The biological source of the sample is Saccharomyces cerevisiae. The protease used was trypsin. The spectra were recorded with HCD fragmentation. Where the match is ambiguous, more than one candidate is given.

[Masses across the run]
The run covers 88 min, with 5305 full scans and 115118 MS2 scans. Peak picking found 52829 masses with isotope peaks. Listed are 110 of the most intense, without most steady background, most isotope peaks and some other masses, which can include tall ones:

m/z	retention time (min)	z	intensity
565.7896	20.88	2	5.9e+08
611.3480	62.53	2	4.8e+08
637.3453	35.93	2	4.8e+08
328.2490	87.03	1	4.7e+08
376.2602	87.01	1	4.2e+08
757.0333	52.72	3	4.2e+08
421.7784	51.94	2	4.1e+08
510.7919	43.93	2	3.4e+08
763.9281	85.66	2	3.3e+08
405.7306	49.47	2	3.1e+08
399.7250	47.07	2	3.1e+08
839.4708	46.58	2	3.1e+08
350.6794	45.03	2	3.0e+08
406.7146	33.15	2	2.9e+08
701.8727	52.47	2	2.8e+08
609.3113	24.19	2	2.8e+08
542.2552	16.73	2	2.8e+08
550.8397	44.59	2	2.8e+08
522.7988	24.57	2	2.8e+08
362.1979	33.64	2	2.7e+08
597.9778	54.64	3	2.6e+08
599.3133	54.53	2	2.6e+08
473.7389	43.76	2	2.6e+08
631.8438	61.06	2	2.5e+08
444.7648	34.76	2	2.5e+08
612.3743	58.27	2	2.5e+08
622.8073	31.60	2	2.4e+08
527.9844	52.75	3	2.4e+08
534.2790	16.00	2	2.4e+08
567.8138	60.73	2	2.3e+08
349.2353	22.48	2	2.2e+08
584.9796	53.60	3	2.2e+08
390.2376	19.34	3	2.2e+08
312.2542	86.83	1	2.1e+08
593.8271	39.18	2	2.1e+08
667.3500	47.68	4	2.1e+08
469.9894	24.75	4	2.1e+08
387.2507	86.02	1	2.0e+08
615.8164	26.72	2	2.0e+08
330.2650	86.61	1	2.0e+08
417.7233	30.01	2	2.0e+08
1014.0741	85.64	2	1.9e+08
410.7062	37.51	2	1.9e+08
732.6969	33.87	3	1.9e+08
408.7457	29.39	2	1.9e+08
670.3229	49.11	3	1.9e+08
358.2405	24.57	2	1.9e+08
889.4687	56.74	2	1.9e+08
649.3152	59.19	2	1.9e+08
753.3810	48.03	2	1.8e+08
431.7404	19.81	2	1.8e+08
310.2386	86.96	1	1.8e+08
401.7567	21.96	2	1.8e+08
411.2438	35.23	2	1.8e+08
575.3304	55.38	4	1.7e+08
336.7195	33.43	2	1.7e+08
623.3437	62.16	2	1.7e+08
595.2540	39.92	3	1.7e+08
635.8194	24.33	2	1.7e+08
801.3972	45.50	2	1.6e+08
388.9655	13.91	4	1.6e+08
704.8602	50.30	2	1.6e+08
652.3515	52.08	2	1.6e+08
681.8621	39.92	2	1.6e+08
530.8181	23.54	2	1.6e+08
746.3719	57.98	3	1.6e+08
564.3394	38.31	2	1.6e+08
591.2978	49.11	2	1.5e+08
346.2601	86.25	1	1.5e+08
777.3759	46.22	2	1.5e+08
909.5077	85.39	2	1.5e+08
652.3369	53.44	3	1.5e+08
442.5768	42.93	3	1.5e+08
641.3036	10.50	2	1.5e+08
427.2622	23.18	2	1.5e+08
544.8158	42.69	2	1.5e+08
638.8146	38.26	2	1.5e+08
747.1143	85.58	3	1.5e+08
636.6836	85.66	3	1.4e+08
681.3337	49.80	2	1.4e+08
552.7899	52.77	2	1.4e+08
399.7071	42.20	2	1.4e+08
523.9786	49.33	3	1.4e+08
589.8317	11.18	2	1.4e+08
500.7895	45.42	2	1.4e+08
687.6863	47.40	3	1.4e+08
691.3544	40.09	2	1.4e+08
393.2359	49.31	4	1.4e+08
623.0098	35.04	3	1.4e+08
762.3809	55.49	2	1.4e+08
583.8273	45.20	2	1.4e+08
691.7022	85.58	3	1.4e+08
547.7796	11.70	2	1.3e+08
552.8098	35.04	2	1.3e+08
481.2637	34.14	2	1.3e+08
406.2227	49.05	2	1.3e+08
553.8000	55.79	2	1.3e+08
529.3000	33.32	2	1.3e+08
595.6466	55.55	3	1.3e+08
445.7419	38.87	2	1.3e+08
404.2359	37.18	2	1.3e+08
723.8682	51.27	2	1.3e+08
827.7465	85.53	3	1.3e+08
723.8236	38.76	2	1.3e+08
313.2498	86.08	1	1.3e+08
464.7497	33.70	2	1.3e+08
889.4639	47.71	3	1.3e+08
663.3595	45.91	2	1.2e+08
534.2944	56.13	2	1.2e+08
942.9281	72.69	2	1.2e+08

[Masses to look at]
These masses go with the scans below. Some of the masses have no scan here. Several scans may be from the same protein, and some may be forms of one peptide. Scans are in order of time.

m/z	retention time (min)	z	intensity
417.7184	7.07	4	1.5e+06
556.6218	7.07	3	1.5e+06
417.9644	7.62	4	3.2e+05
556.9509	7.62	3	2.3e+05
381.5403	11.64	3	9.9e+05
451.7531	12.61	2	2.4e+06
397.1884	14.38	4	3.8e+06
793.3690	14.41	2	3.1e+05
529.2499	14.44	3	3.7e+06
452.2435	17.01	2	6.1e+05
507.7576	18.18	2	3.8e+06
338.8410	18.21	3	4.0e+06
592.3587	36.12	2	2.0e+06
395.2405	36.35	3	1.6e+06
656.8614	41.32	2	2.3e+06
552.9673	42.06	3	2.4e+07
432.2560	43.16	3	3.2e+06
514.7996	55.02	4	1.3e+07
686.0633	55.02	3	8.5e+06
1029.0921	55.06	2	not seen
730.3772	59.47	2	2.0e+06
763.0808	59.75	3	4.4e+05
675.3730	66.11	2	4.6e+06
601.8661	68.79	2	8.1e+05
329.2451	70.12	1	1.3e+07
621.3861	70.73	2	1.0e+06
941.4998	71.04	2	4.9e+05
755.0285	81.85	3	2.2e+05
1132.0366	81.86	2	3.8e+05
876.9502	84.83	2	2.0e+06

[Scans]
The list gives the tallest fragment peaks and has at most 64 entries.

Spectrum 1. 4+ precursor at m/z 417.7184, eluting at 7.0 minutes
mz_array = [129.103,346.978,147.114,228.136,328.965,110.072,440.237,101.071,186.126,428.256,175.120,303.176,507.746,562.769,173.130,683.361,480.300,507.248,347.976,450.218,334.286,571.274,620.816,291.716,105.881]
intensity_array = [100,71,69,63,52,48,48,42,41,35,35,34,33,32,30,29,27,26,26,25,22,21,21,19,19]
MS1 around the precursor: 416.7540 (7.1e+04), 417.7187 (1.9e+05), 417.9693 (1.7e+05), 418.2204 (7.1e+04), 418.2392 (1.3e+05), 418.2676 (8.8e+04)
Peak identities:
101.071  immonium Q
110.072  immonium H
175.120  y1+
228.136  b2+
303.176  y2+
428.256  b4+
440.237  y3+
450.218  y7++
507.248  y8++
507.746  y8++ isotope
571.274  y9++
620.816  y10++
683.361  y5+
Top hit: INVTVQNSEDKHQR
Posterior probability: 99%
Not ruled out: n/a

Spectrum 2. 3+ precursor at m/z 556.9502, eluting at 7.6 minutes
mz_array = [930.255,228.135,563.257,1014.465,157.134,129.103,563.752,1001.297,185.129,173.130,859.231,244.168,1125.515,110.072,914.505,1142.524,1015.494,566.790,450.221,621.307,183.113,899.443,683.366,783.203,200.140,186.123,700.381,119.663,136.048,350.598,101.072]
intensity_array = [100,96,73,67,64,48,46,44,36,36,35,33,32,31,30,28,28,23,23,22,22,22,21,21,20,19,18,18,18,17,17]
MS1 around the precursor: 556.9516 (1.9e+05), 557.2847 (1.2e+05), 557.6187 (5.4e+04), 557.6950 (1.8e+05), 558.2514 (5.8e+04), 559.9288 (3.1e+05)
Relative to scan 1, this peptide measures about 0.98 Da heavier. Shared peaks include scan 1's b2+, y5+ and y7++. Moved by the same mass, divided by the ion's charge: that scan's y10++ to 621.307.
Peak identities:
101.072  immonium Q
110.072  immonium H
200.140  a2+
228.135  b2+
450.221  y7++
563.257  y9-NH3++
621.307  y10++
683.366  y5+
899.443  y7+
1014.465  y8+
1125.515  y9-NH3+
1142.524  y9+
Top hit: INVTVQN(deam)SEDKHQR
Posterior probability: 90%
Not ruled out: n/a

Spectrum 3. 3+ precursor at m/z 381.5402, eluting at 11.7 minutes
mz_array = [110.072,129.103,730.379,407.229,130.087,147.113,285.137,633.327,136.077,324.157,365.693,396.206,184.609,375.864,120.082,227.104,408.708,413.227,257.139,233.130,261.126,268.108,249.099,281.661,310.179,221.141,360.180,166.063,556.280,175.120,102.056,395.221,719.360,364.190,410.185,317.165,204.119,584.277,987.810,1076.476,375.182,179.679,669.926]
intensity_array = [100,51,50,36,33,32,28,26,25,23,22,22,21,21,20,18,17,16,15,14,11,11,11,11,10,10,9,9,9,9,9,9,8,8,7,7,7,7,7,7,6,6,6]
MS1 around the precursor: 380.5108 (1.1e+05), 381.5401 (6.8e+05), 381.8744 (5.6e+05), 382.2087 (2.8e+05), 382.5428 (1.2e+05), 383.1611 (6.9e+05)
Peak identities:
102.056  immonium E
110.072  immonium H
120.082  immonium F
129.103  y1-H2O+
130.087  y1-NH3+
136.077  immonium Y
147.113  y1+
204.119  y3++
227.104  PE internal
233.130  PY-CO internal
257.139  FH-CO internal
261.126  PY internal
285.137  FH internal
310.179  y2+
317.165  y5++
324.157  PPE internal
360.180  b6-NH3++
365.693  y6++
375.864  precursor-NH3+++
395.221  b3-H2O+
396.206  b3-NH3+
407.229  y3+
408.708  b7-NH3++
413.227  b3+
584.277  PPEPY internal
633.327  y5+
719.360  b6-NH3+
730.379  y6+
Top hit: KFHPPEPYK
Posterior probability: 99%
Not ruled out: n/a

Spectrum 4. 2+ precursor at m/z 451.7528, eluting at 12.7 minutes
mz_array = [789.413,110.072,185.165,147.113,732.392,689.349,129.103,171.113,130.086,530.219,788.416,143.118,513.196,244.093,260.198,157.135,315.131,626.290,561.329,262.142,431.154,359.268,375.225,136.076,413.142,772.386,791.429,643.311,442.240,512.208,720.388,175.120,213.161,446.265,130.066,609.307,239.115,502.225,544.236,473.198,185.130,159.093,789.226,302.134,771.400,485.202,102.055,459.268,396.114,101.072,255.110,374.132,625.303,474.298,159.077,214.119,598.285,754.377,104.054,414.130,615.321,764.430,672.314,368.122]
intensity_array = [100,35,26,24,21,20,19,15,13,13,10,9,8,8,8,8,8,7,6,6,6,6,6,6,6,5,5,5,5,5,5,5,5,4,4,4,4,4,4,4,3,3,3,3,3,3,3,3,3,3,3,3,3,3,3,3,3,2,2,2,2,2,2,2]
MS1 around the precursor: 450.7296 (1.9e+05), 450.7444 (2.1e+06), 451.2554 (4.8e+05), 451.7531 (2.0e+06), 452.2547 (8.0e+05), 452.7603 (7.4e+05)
Peak identities:
129.103  y1-H2O+
130.086  y1-NH3+
143.118  a2+
147.113  y1+
171.113  b2+
185.165  VI-CO internal
213.161  VI internal
260.198  y2+
302.134  SDV internal
359.268  y3+
374.132  GNSD internal
474.298  y4+
544.236  b6+
561.329  y5+
625.303  b7-H2O+
643.311  b7+
732.392  y7+
771.400  y8-H2O+
772.386  y8-NH3+
789.413  y8+
Top hit: IGGNSDVIK
Posterior probability: 99%
Not ruled out: n/a

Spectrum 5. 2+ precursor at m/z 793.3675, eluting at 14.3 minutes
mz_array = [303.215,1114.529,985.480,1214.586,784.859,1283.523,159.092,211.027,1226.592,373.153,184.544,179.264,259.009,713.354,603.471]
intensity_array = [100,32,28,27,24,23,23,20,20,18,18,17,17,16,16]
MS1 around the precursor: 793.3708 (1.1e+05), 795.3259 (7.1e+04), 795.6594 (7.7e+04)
Peak identities:
159.092  immonium W
303.215  y2+
373.153  b3+
784.859  precursor-NH3++
985.480  y8+
1114.529  y9+
1283.523  b11+
Top hit: WGEVEDTHDVDKR
Posterior probability: 90%
Not ruled out: n/a

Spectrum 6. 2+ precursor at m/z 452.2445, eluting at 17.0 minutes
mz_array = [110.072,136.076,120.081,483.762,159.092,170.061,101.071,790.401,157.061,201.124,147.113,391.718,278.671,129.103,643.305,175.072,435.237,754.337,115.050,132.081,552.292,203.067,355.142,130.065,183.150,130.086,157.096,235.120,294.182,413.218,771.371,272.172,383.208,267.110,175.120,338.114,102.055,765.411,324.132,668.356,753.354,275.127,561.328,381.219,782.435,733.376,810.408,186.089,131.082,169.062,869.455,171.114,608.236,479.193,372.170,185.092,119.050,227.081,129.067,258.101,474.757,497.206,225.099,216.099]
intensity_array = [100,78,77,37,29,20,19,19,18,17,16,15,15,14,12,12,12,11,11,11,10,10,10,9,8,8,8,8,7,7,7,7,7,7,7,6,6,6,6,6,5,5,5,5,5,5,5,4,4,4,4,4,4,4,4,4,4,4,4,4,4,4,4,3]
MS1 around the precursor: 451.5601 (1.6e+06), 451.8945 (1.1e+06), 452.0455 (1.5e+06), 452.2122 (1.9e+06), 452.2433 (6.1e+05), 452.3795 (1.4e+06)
Relative to scan 4, this peptide measures about 0.98 Da heavier. Shared peaks include scan 4's b2+, y1+ and y5+. Moved by the same mass: that scan's y7+ to 733.376, y8+ to 790.401.
Peak identities:
129.103  y1-H2O+
130.086  y1-NH3+
147.113  y1+
171.114  b2+
561.328  y5+
733.376  y7+
790.401  y8+
Top hit: IGGN(deam)SDVIK
Posterior probability: 75%
Not ruled out: something else - 25%

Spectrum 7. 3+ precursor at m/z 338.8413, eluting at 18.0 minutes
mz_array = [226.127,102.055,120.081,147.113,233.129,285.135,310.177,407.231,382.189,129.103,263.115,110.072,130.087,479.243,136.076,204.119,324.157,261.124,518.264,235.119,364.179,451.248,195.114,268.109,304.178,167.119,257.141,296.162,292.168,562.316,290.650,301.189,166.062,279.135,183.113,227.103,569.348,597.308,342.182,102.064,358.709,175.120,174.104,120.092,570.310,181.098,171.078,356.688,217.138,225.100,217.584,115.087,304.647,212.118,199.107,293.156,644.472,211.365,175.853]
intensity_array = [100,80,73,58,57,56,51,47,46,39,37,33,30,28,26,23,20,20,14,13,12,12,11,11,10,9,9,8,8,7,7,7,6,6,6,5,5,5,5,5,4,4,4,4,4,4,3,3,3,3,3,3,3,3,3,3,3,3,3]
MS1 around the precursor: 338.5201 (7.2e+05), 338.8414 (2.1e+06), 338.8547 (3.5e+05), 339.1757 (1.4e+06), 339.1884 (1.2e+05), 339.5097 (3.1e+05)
Against scan 3, the neutral mass is about 128.10 Da lighter. The peaks in common include that scan's y1+, y2+, y3+ and y3++. Shifted by that mass: scan 3's b3+ to 285.135 (b2+ here).
Peak identities:
102.055  immonium E
110.072  immonium H
120.081  immonium F
129.103  y1-H2O+
130.087  y1-NH3+
136.076  immonium Y
147.113  y1+
167.119  PP-CO internal
195.114  PP internal
199.107  PE-CO internal
204.119  y3++
227.103  PE internal
233.129  PY-CO internal
235.119  HP internal
257.141  a2+
261.124  PY internal
285.135  b2+
292.168  y2-H2O+
304.647  b5++
310.177  y2+
324.157  PPE internal
356.688  y6-H2O++
364.179  b3-H2O+
382.189  b3+
407.231  y3+
451.248  a4+
479.243  b4+
518.264  y4-H2O+
Top hit: FHPPEPYK
Posterior probability: 99%
Not ruled out: n/a

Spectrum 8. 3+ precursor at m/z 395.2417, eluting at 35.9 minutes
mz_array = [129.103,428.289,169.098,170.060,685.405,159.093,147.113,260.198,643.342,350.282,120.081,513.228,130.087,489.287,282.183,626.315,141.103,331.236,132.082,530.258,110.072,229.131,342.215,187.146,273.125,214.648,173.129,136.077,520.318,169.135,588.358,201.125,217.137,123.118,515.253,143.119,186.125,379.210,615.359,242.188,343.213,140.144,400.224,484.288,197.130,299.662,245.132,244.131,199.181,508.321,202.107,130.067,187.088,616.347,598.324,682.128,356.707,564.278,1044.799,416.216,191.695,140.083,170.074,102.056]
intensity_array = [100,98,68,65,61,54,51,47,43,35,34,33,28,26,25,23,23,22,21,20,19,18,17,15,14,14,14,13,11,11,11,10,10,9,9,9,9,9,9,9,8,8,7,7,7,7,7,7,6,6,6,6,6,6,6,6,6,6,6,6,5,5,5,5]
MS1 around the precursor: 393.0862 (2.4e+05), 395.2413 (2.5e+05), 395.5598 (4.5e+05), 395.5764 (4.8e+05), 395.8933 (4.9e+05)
Peak identities:
129.103  y1-H2O+
130.087  y1-NH3+
147.113  y1+
214.648  y4++
242.188  y2-H2O+
244.131  b2+
260.198  y2+
282.183  IPA internal
331.236  y3+
400.224  TANL internal
416.216  b4+
428.289  y4+
513.228  b5-NH3+
530.258  b5+
626.315  b6-NH3+
643.342  b6+
Top hit: KDTANLIPALK
Posterior probability: 99%
Not ruled out: n/a

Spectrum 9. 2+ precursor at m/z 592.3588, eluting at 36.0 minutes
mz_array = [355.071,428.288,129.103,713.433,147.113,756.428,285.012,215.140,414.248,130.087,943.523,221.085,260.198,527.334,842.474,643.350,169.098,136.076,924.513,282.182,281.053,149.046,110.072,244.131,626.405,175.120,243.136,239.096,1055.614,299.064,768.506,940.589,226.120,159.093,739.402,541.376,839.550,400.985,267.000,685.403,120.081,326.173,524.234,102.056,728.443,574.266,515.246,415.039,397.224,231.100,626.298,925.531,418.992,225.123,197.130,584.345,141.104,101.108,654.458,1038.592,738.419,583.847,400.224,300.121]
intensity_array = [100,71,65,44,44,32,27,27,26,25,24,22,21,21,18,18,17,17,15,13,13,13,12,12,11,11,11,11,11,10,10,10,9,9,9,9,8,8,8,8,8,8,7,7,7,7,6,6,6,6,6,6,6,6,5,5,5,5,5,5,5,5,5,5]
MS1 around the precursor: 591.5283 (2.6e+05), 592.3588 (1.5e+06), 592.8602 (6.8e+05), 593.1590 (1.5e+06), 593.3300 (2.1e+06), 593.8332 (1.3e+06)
The same neutral mass as scan 8, in a different charge state and at about the same time. The peaks in common include scan 8's b2+, b6+, y1+, y2+ and y4+.
Peak identities:
101.108  a1+
129.103  y1-H2O+
130.087  y1-NH3+
147.113  y1+
226.120  b2-H2O+
244.131  b2+
260.198  y2+
282.182  IPA internal
400.224  TANL internal
428.288  y4+
541.376  y5+
583.847  precursor-NH3++
584.345  precursor-NH3++ isotope
643.350  b6+
654.458  y6+
738.419  b7-H2O+
739.402  b7-NH3+
756.428  b7+
768.506  y7+
839.550  y8+
924.513  b9+
940.589  y9+
1038.592  y10-NH3+
1055.614  y10+
Top hit: KDTANLIPALK
Posterior probability: 99%
Not ruled out: n/a

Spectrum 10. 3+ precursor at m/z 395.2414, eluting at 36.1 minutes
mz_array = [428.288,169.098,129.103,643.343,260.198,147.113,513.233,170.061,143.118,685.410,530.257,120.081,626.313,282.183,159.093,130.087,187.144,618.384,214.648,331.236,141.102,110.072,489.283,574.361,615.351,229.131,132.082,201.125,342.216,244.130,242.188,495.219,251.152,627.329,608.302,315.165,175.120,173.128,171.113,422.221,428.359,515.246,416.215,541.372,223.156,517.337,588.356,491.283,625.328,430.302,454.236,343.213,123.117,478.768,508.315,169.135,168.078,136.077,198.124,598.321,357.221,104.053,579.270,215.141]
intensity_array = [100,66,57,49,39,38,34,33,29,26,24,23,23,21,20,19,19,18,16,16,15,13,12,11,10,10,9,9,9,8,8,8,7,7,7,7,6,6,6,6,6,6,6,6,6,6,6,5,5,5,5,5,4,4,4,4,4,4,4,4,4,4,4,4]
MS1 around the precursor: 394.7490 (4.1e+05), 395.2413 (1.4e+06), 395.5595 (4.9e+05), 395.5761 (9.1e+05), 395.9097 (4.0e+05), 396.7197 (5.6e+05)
Same neutral mass as scan 9, at another charge and at about the same time. Shared peaks include that scan's b2+, b6+, y1+, y2+, y4+ and y5+.
Peak identities:
129.103  y1-H2O+
130.087  y1-NH3+
147.113  y1+
214.648  y4++
242.188  y2-H2O+
244.130  b2+
260.198  y2+
282.183  IPA internal
331.236  y3+
416.215  b4+
428.288  y4+
513.233  b5-NH3+
530.257  b5+
541.372  y5+
615.351  a6+
625.328  b6-H2O+
626.313  b6-NH3+
643.343  b6+
Top hit: KDTANLIPALK
Posterior probability: 99%
Not ruled out: n/a

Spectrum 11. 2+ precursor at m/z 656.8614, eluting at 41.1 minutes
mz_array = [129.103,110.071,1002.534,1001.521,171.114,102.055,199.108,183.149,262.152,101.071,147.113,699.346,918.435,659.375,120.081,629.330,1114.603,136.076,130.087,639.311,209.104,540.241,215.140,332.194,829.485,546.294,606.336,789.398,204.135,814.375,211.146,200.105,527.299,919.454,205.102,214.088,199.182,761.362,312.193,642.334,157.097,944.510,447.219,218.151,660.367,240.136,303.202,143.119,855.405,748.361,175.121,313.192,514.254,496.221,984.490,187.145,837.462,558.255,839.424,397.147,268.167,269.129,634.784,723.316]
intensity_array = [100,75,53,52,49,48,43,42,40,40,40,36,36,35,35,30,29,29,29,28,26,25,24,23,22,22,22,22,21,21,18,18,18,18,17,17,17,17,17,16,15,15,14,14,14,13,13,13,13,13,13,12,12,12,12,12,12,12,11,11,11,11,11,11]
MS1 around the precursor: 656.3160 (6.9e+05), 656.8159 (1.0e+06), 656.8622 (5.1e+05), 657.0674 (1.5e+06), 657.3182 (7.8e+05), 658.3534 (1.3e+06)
Peak identities:
129.103  y1-H2O+
130.087  y1-NH3+
147.113  y1+
171.114  a2+
199.108  b2+
218.151  y2+
268.167  PLG internal
312.193  b3+
332.194  y3+
447.219  y4+
546.294  y5+
606.336  y12++
659.375  y6+
829.485  y8+
944.510  y9+
984.490  y10-NH3+
1001.521  y10+
1114.603  y11+
Top hit: TPLGN(deam)GIIVDNAK
Posterior probability: 99%
Not ruled out: n/a

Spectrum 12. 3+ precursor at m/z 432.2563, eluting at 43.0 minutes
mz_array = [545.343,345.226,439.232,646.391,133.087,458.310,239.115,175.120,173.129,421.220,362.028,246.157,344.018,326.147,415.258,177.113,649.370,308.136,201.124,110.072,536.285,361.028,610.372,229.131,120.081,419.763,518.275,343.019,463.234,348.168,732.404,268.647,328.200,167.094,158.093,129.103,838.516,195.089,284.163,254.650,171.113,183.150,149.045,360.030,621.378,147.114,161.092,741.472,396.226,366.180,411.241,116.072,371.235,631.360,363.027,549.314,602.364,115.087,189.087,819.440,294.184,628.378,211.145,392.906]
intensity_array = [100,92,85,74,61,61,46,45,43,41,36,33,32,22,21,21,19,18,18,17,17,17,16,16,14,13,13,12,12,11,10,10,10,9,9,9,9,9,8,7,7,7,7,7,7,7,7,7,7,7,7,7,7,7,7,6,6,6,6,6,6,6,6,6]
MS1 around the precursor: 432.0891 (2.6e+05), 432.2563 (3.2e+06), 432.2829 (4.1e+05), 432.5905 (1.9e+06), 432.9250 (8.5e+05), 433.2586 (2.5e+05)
Peak identities:
110.072  immonium H
158.093  y1-NH3+
161.092  TS-CO internal
171.113  VA internal
173.129  SL-CO internal
175.120  y1+
183.150  LP-CO internal
189.087  TS internal
201.124  SL internal
211.145  LP internal
229.131  y2-NH3+
239.115  b2+
246.157  y2+
268.647  b5++
308.136  b3-H2O+
326.147  b3+
328.200  y3-NH3+
345.226  y3+
371.235  y7-H2O++
415.258  LTSL internal
419.763  y8-H2O++
421.220  b4-H2O+
439.232  b4+
458.310  y4+
518.275  b5-H2O+
536.285  b5+
545.343  y5+
621.378  a6+
628.378  y6-H2O+
631.360  b6-H2O+
646.391  y6+
649.370  b6+
732.404  b7-H2O+
741.472  y7-H2O+
819.440  b8-H2O+
838.516  y8-H2O+
Top hit: THSLPLTSLVAR
Posterior probability: 99%
Not ruled out: n/a

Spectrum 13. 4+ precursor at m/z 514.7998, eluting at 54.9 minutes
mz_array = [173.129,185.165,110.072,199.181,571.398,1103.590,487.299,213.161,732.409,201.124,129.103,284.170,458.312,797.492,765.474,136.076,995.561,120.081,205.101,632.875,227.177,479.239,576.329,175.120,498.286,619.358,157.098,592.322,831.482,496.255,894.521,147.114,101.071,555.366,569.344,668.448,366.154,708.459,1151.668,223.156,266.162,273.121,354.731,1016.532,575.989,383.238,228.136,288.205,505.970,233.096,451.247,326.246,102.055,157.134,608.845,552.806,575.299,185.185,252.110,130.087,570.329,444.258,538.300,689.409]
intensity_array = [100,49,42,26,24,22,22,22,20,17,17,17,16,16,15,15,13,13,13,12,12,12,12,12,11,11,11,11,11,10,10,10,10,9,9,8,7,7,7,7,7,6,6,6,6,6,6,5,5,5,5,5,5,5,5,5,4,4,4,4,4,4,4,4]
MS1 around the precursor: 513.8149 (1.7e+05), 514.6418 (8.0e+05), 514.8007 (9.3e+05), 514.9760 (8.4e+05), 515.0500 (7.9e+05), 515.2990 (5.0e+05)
Peak identities:
102.055  immonium E
110.072  immonium H
129.103  GV-CO internal
157.098  GV internal
173.129  a2+
175.120  y1+
199.181  LI-CO internal
201.124  b2+
227.177  LI internal
228.136  IN internal
252.110  NH internal
288.205  y2+
354.731  y6++
366.154  NNH internal
383.238  y7++
444.258  b8-H2O++
458.312  y4+
479.239  INNH internal
498.286  y9++
571.398  y5+
576.329  y11++
619.358  y17+++
632.875  y12++
689.409  y13++
708.459  y6+
765.474  y7+
894.521  y8+
995.561  y9+
1151.668  y11+
Top hit: SLINNHIIGVTEGHLAVLR
Posterior probability: 99%
Not ruled out: n/a
Further peaks fit a co-eluting peptide: LVLLSGQVYTALHK/3 at m/z 514.64, with y1+ 147.114, b2+ 213.161, y2+ 284.170, b3+ 326.246, y5+ 569.344, y6+ 732.409, y10+ 1103.590

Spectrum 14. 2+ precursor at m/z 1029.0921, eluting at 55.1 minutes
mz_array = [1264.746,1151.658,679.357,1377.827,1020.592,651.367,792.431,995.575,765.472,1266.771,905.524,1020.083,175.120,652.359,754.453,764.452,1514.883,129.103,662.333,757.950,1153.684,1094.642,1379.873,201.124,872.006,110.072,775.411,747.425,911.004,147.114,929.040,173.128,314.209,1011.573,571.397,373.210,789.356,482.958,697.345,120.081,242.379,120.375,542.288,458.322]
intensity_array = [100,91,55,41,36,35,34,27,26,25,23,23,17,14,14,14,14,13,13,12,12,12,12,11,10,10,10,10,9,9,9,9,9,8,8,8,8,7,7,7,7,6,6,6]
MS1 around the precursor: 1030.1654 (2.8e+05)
Peak identities:
110.072  immonium H
173.128  a2+
175.120  y1+
201.124  b2+
314.209  b3+
542.288  b5+
571.397  y5+
662.333  b6-NH3+
679.357  b6+
757.950  y14++
765.472  y7+
775.411  b7-NH3+
792.431  b7+
905.524  b8+
995.575  y9+
1020.083  precursor-NH3++
1020.592  precursor-NH3++ isotope
1094.642  y10+
1151.658  y11+
1264.746  y12+
1377.827  y13+
1514.883  y14+
Top hit: SLINNHIIGVTEGHLAVLR via the M+1 peak
Posterior probability: 99%
Not ruled out: n/a

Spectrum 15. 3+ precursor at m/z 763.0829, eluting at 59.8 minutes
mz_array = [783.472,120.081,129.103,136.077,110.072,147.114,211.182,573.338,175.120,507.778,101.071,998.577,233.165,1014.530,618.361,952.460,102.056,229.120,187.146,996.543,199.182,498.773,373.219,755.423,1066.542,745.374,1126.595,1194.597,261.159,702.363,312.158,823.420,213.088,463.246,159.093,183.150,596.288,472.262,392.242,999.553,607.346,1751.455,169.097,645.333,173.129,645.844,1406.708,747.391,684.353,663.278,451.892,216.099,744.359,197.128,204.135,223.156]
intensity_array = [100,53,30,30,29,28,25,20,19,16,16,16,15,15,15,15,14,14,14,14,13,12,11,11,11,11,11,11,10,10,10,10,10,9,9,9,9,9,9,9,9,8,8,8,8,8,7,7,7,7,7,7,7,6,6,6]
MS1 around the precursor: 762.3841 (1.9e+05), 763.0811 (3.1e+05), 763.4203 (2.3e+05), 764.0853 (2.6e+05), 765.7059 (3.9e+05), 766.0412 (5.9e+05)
Peak identities: -
Top hit: unidentified

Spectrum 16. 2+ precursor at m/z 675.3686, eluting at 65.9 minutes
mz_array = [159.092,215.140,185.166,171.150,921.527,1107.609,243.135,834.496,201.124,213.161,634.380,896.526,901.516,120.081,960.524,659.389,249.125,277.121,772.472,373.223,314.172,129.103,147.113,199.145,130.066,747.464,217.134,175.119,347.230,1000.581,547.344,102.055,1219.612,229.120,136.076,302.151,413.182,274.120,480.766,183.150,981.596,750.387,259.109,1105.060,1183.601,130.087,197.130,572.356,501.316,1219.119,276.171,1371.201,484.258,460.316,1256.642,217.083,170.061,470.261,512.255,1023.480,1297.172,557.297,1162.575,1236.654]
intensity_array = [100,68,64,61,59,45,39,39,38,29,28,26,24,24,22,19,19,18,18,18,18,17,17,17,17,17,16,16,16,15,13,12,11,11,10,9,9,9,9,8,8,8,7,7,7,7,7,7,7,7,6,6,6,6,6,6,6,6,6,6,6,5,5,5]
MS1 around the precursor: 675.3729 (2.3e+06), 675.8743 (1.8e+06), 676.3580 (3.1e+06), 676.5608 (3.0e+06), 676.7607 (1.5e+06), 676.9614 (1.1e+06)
Peak identities:
102.055  immonium E
129.103  y1-H2O+
130.087  y1-NH3+
147.113  y1+
159.092  immonium W
215.140  a2+
243.135  b2+
347.230  y3+
460.316  y4+
547.344  y5+
634.380  y6+
747.464  y7+
834.496  y8+
921.527  y9+
1107.609  y10+
1236.654  y11+
Top hit: LEWSSLSSLSIK
Posterior probability: 90%
Not ruled out: n/a

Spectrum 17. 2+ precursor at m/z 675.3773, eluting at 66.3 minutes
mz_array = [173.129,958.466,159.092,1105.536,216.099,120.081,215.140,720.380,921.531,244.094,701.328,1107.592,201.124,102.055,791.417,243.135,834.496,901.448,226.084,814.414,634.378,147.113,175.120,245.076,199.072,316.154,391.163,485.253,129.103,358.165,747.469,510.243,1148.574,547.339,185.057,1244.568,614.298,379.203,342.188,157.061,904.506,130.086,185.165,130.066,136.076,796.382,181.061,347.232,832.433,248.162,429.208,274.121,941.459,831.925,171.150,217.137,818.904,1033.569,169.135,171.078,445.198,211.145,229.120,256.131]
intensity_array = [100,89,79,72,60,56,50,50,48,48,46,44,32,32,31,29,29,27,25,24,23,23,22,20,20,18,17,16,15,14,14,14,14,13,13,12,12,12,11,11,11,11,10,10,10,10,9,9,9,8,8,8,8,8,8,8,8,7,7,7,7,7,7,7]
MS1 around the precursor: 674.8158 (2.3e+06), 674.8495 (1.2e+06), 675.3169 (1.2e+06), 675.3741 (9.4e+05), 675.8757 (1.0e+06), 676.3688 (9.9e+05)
The same precursor as scan 16 and at about the same time. Recurring here: that scan's y1+, y3+, y5+, y6+, y7+, y8+, y9+ and y10+.
Peak identities:
102.055  immonium E
129.103  y1-H2O+
130.086  y1-NH3+
147.113  y1+
159.092  immonium W
215.140  a2+
243.135  b2+
347.232  y3+
429.208  b3+
547.339  y5+
634.378  y6+
747.469  y7+
834.496  y8+
904.506  y9-NH3+
921.531  y9+
1107.592  y10+
Top hit: LEWSSLSSLSIK
Posterior probability: 90%
Not ruled out: n/a
Further peaks fit a co-eluting peptide: NEFGSLSEYFR/2 at m/z 674.82, with y1+ 175.120, b2+ 244.094, b3+ 391.163, y3+ 485.253, y4+ 614.298, y5+ 701.328, y6+ 814.414, y7+ 901.448, y8+ 958.466, y9+ 1105.536

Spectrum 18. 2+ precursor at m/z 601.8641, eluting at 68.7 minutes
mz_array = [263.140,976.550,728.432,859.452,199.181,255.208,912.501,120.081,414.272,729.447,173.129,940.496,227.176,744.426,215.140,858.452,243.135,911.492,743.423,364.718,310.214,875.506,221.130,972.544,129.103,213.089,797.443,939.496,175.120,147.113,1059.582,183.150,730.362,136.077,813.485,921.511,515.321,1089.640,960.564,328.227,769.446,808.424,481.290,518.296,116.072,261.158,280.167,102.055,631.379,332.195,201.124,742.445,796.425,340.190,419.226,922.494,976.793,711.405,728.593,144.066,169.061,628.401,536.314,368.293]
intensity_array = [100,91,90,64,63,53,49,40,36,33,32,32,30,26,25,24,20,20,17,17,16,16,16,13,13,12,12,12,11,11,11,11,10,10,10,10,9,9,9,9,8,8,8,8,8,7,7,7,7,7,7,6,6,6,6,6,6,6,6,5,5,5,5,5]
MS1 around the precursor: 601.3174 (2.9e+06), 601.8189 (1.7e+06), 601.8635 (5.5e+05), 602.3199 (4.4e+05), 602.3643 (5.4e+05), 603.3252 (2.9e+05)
Peak identities:
102.055  immonium E
120.081  immonium F
175.120  y1+
199.181  a2+
227.176  b2+
310.214  b3-H2O+
328.227  b3+
340.190  PLE internal
364.718  y6++
518.296  y4+
536.314  y9-H2O++
631.379  y5+
711.405  y6-NH3+
728.432  y6+
875.506  y7+
976.550  y8+
1089.640  y9+
Top hit: IITFPLETIR
Posterior probability: 99%
Not ruled out: n/a

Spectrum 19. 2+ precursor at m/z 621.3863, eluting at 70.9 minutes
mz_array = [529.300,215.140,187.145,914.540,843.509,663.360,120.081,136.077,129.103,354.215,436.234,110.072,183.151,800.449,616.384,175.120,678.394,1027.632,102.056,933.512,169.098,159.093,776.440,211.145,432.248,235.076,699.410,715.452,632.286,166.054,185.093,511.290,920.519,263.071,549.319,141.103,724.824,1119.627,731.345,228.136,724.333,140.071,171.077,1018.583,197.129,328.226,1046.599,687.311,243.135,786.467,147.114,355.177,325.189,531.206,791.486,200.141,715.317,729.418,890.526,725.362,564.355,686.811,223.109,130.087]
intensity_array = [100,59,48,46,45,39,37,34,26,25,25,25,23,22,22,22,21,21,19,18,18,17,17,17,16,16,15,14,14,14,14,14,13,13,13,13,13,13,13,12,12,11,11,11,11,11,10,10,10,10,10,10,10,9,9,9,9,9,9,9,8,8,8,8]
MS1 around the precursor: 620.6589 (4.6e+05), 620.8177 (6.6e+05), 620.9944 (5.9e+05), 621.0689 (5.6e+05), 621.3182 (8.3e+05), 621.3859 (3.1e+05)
Peak identities:
175.120  y1+
187.145  a2+
197.129  b2-H2O+
215.140  b2+
228.136  GAV internal
328.226  b3+
616.384  y6+
715.452  y7+
843.509  y9+
914.540  y10+
1027.632  y11+
Top hit: TLLAGAVSGLLAR
Posterior probability: 99%
Not ruled out: n/a

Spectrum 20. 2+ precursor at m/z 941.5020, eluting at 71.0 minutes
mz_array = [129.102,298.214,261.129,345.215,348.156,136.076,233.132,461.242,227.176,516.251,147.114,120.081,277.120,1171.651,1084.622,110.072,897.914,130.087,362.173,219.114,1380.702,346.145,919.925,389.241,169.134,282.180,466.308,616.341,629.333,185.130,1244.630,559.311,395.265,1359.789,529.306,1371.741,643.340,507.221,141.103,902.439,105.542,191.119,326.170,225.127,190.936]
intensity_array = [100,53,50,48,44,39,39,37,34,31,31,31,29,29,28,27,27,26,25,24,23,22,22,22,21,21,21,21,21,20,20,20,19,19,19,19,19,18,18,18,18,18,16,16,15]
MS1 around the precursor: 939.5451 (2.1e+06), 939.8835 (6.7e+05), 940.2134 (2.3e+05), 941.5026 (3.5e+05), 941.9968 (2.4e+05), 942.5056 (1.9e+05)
Peak identities:
129.102  y1-H2O+
130.087  y1-NH3+
136.076  immonium Y
147.114  y1+
389.241  y3+
1084.622  y9+
1171.651  y10+
1371.741  y12+
Top hit: KYMSSLSPWDLAILEK via the M+1 peak
Posterior probability: 75%
Not ruled out: something else - 25%

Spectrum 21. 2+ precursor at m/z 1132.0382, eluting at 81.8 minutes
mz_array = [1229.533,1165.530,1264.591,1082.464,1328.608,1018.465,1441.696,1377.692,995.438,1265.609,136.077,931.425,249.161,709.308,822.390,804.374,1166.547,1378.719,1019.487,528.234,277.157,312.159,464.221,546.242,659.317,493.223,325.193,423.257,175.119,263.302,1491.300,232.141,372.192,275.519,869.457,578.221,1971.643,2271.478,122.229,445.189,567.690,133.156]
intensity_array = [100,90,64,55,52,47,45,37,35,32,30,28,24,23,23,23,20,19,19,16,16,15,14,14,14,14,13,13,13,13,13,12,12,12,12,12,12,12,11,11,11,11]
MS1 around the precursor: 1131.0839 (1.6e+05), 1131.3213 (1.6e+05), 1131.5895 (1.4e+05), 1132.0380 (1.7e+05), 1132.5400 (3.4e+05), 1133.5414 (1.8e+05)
Peak identities:
136.077  immonium Y
175.119  y1+
232.141  y2+
249.161  a2+
277.157  b2+
493.223  b4+
709.308  b6+
804.374  b7-H2O+
822.390  b7+
995.438  y8+
1018.465  y9-CH4SO+
1082.464  y9+
1165.530  y10-CH4SO+
1229.533  y10+
1328.608  y11+
1377.692  y12-CH4SO+
1441.696  y12+
Top hit: YLDTDTLLVFSPM(ox)NEFEGR
Posterior probability: 99%
Not ruled out: n/a

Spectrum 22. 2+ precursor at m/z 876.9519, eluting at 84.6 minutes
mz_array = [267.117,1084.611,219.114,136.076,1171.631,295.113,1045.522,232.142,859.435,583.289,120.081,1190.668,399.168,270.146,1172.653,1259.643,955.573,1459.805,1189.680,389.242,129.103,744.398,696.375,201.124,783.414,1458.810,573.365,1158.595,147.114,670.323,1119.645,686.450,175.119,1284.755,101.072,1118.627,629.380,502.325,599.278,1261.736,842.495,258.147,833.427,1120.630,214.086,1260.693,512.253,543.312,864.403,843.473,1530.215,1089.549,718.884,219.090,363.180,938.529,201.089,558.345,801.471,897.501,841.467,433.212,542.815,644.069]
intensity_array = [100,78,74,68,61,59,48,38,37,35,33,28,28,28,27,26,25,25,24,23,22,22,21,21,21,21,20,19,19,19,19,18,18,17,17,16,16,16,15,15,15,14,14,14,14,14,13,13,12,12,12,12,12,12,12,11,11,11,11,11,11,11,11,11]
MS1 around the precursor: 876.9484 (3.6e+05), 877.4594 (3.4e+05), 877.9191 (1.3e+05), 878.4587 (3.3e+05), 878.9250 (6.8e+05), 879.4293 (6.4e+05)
Peak identities:
129.103  y1-H2O+
136.076  immonium Y
147.114  y1+
258.147  y2-H2O+
267.117  a2+
295.113  b2+
389.242  y3+
399.168  PWD internal
502.325  y4+
512.253  PWDL internal
542.815  y9++
543.312  y9++ isotope
573.365  y5+
583.289  PWDLA internal
686.450  y6+
696.375  PWDLAI internal
801.471  y7+
1084.611  y9+
1171.631  y10+
1458.810  y13+
1459.805  y13+ isotope
Top hit: YMSSLSPWDLAILEK
Posterior probability: 99%
Not ruled out: n/a

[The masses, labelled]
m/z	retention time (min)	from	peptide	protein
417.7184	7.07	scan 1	INVTVQNSEDKHQR	MRPL6
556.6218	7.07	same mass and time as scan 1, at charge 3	INVTVQNSEDKHQR	MRPL6
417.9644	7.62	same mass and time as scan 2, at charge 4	INVTVQN(deam)SEDKHQR	MRPL6
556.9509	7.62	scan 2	INVTVQN(deam)SEDKHQR	MRPL6
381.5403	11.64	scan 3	KFHPPEPYK	MRPL6
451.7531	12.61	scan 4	IGGNSDVIK	ATP12
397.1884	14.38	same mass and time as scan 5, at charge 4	WGEVEDTHDVDKR	ATP12
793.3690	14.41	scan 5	WGEVEDTHDVDKR	ATP12
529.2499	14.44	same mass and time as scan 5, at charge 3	WGEVEDTHDVDKR	ATP12
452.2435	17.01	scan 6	IGGN(deam)SDVIK (uncertain)	ATP12, if the peptide is right
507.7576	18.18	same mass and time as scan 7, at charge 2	FHPPEPYK	MRPL6
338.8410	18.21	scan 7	FHPPEPYK	MRPL6
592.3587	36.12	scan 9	KDTANLIPALK	ATP12
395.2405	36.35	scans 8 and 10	KDTANLIPALK	ATP12
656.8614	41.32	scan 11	TPLGN(deam)GIIVDNAK	ATP12
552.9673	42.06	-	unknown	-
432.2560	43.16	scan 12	THSLPLTSLVAR	ATP12
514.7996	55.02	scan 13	SLINNHIIGVTEGHLAVLR	MRPL6
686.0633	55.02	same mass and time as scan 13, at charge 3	SLINNHIIGVTEGHLAVLR	MRPL6
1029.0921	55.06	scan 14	SLINNHIIGVTEGHLAVLR via the M+1 peak	MRPL6
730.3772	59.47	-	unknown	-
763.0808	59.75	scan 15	unknown	-
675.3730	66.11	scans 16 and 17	LEWSSLSSLSIK	ATP12
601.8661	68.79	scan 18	IITFPLETIR	TPC1
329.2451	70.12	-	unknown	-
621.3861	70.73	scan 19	TLLAGAVSGLLAR	TPC1
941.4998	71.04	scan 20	KYMSSLSPWDLAILEK via the M+1 peak (uncertain)	ATP12, if the peptide is right
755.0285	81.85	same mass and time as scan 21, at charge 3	YLDTDTLLVFSPM(ox)NEFEGR	ATP12
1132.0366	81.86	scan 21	YLDTDTLLVFSPM(ox)NEFEGR	ATP12
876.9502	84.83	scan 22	YMSSLSPWDLAILEK	ATP12

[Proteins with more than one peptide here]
- Scans 1, 2, 3, 7, 13 and 14: 4 peptides of Large ribosomal subunit protein uL6m (MRPL6, P32904). These scans cover residues 84-97, 105-123 and 187-195 of its 214 residues.
- Scans 4, 5, 8, 9, 10, 11, 12, 16, 17, 21 and 22: 8 peptides of Protein ATP12, mitochondrial (ATP12, P22135). These scans cover residues 80-92, 101-124, 144-152, 158-176, 233-247, 266-276 and 297-309 of its 325 residues. Scans 6 and 20 may belong here too.
- Scans 18 and 19: 2 peptides of Mitochondrial thiamine pyrophosphate carrier 1 (TPC1, P53257). These scans cover residues 19-31 and 228-237 of its 314 residues.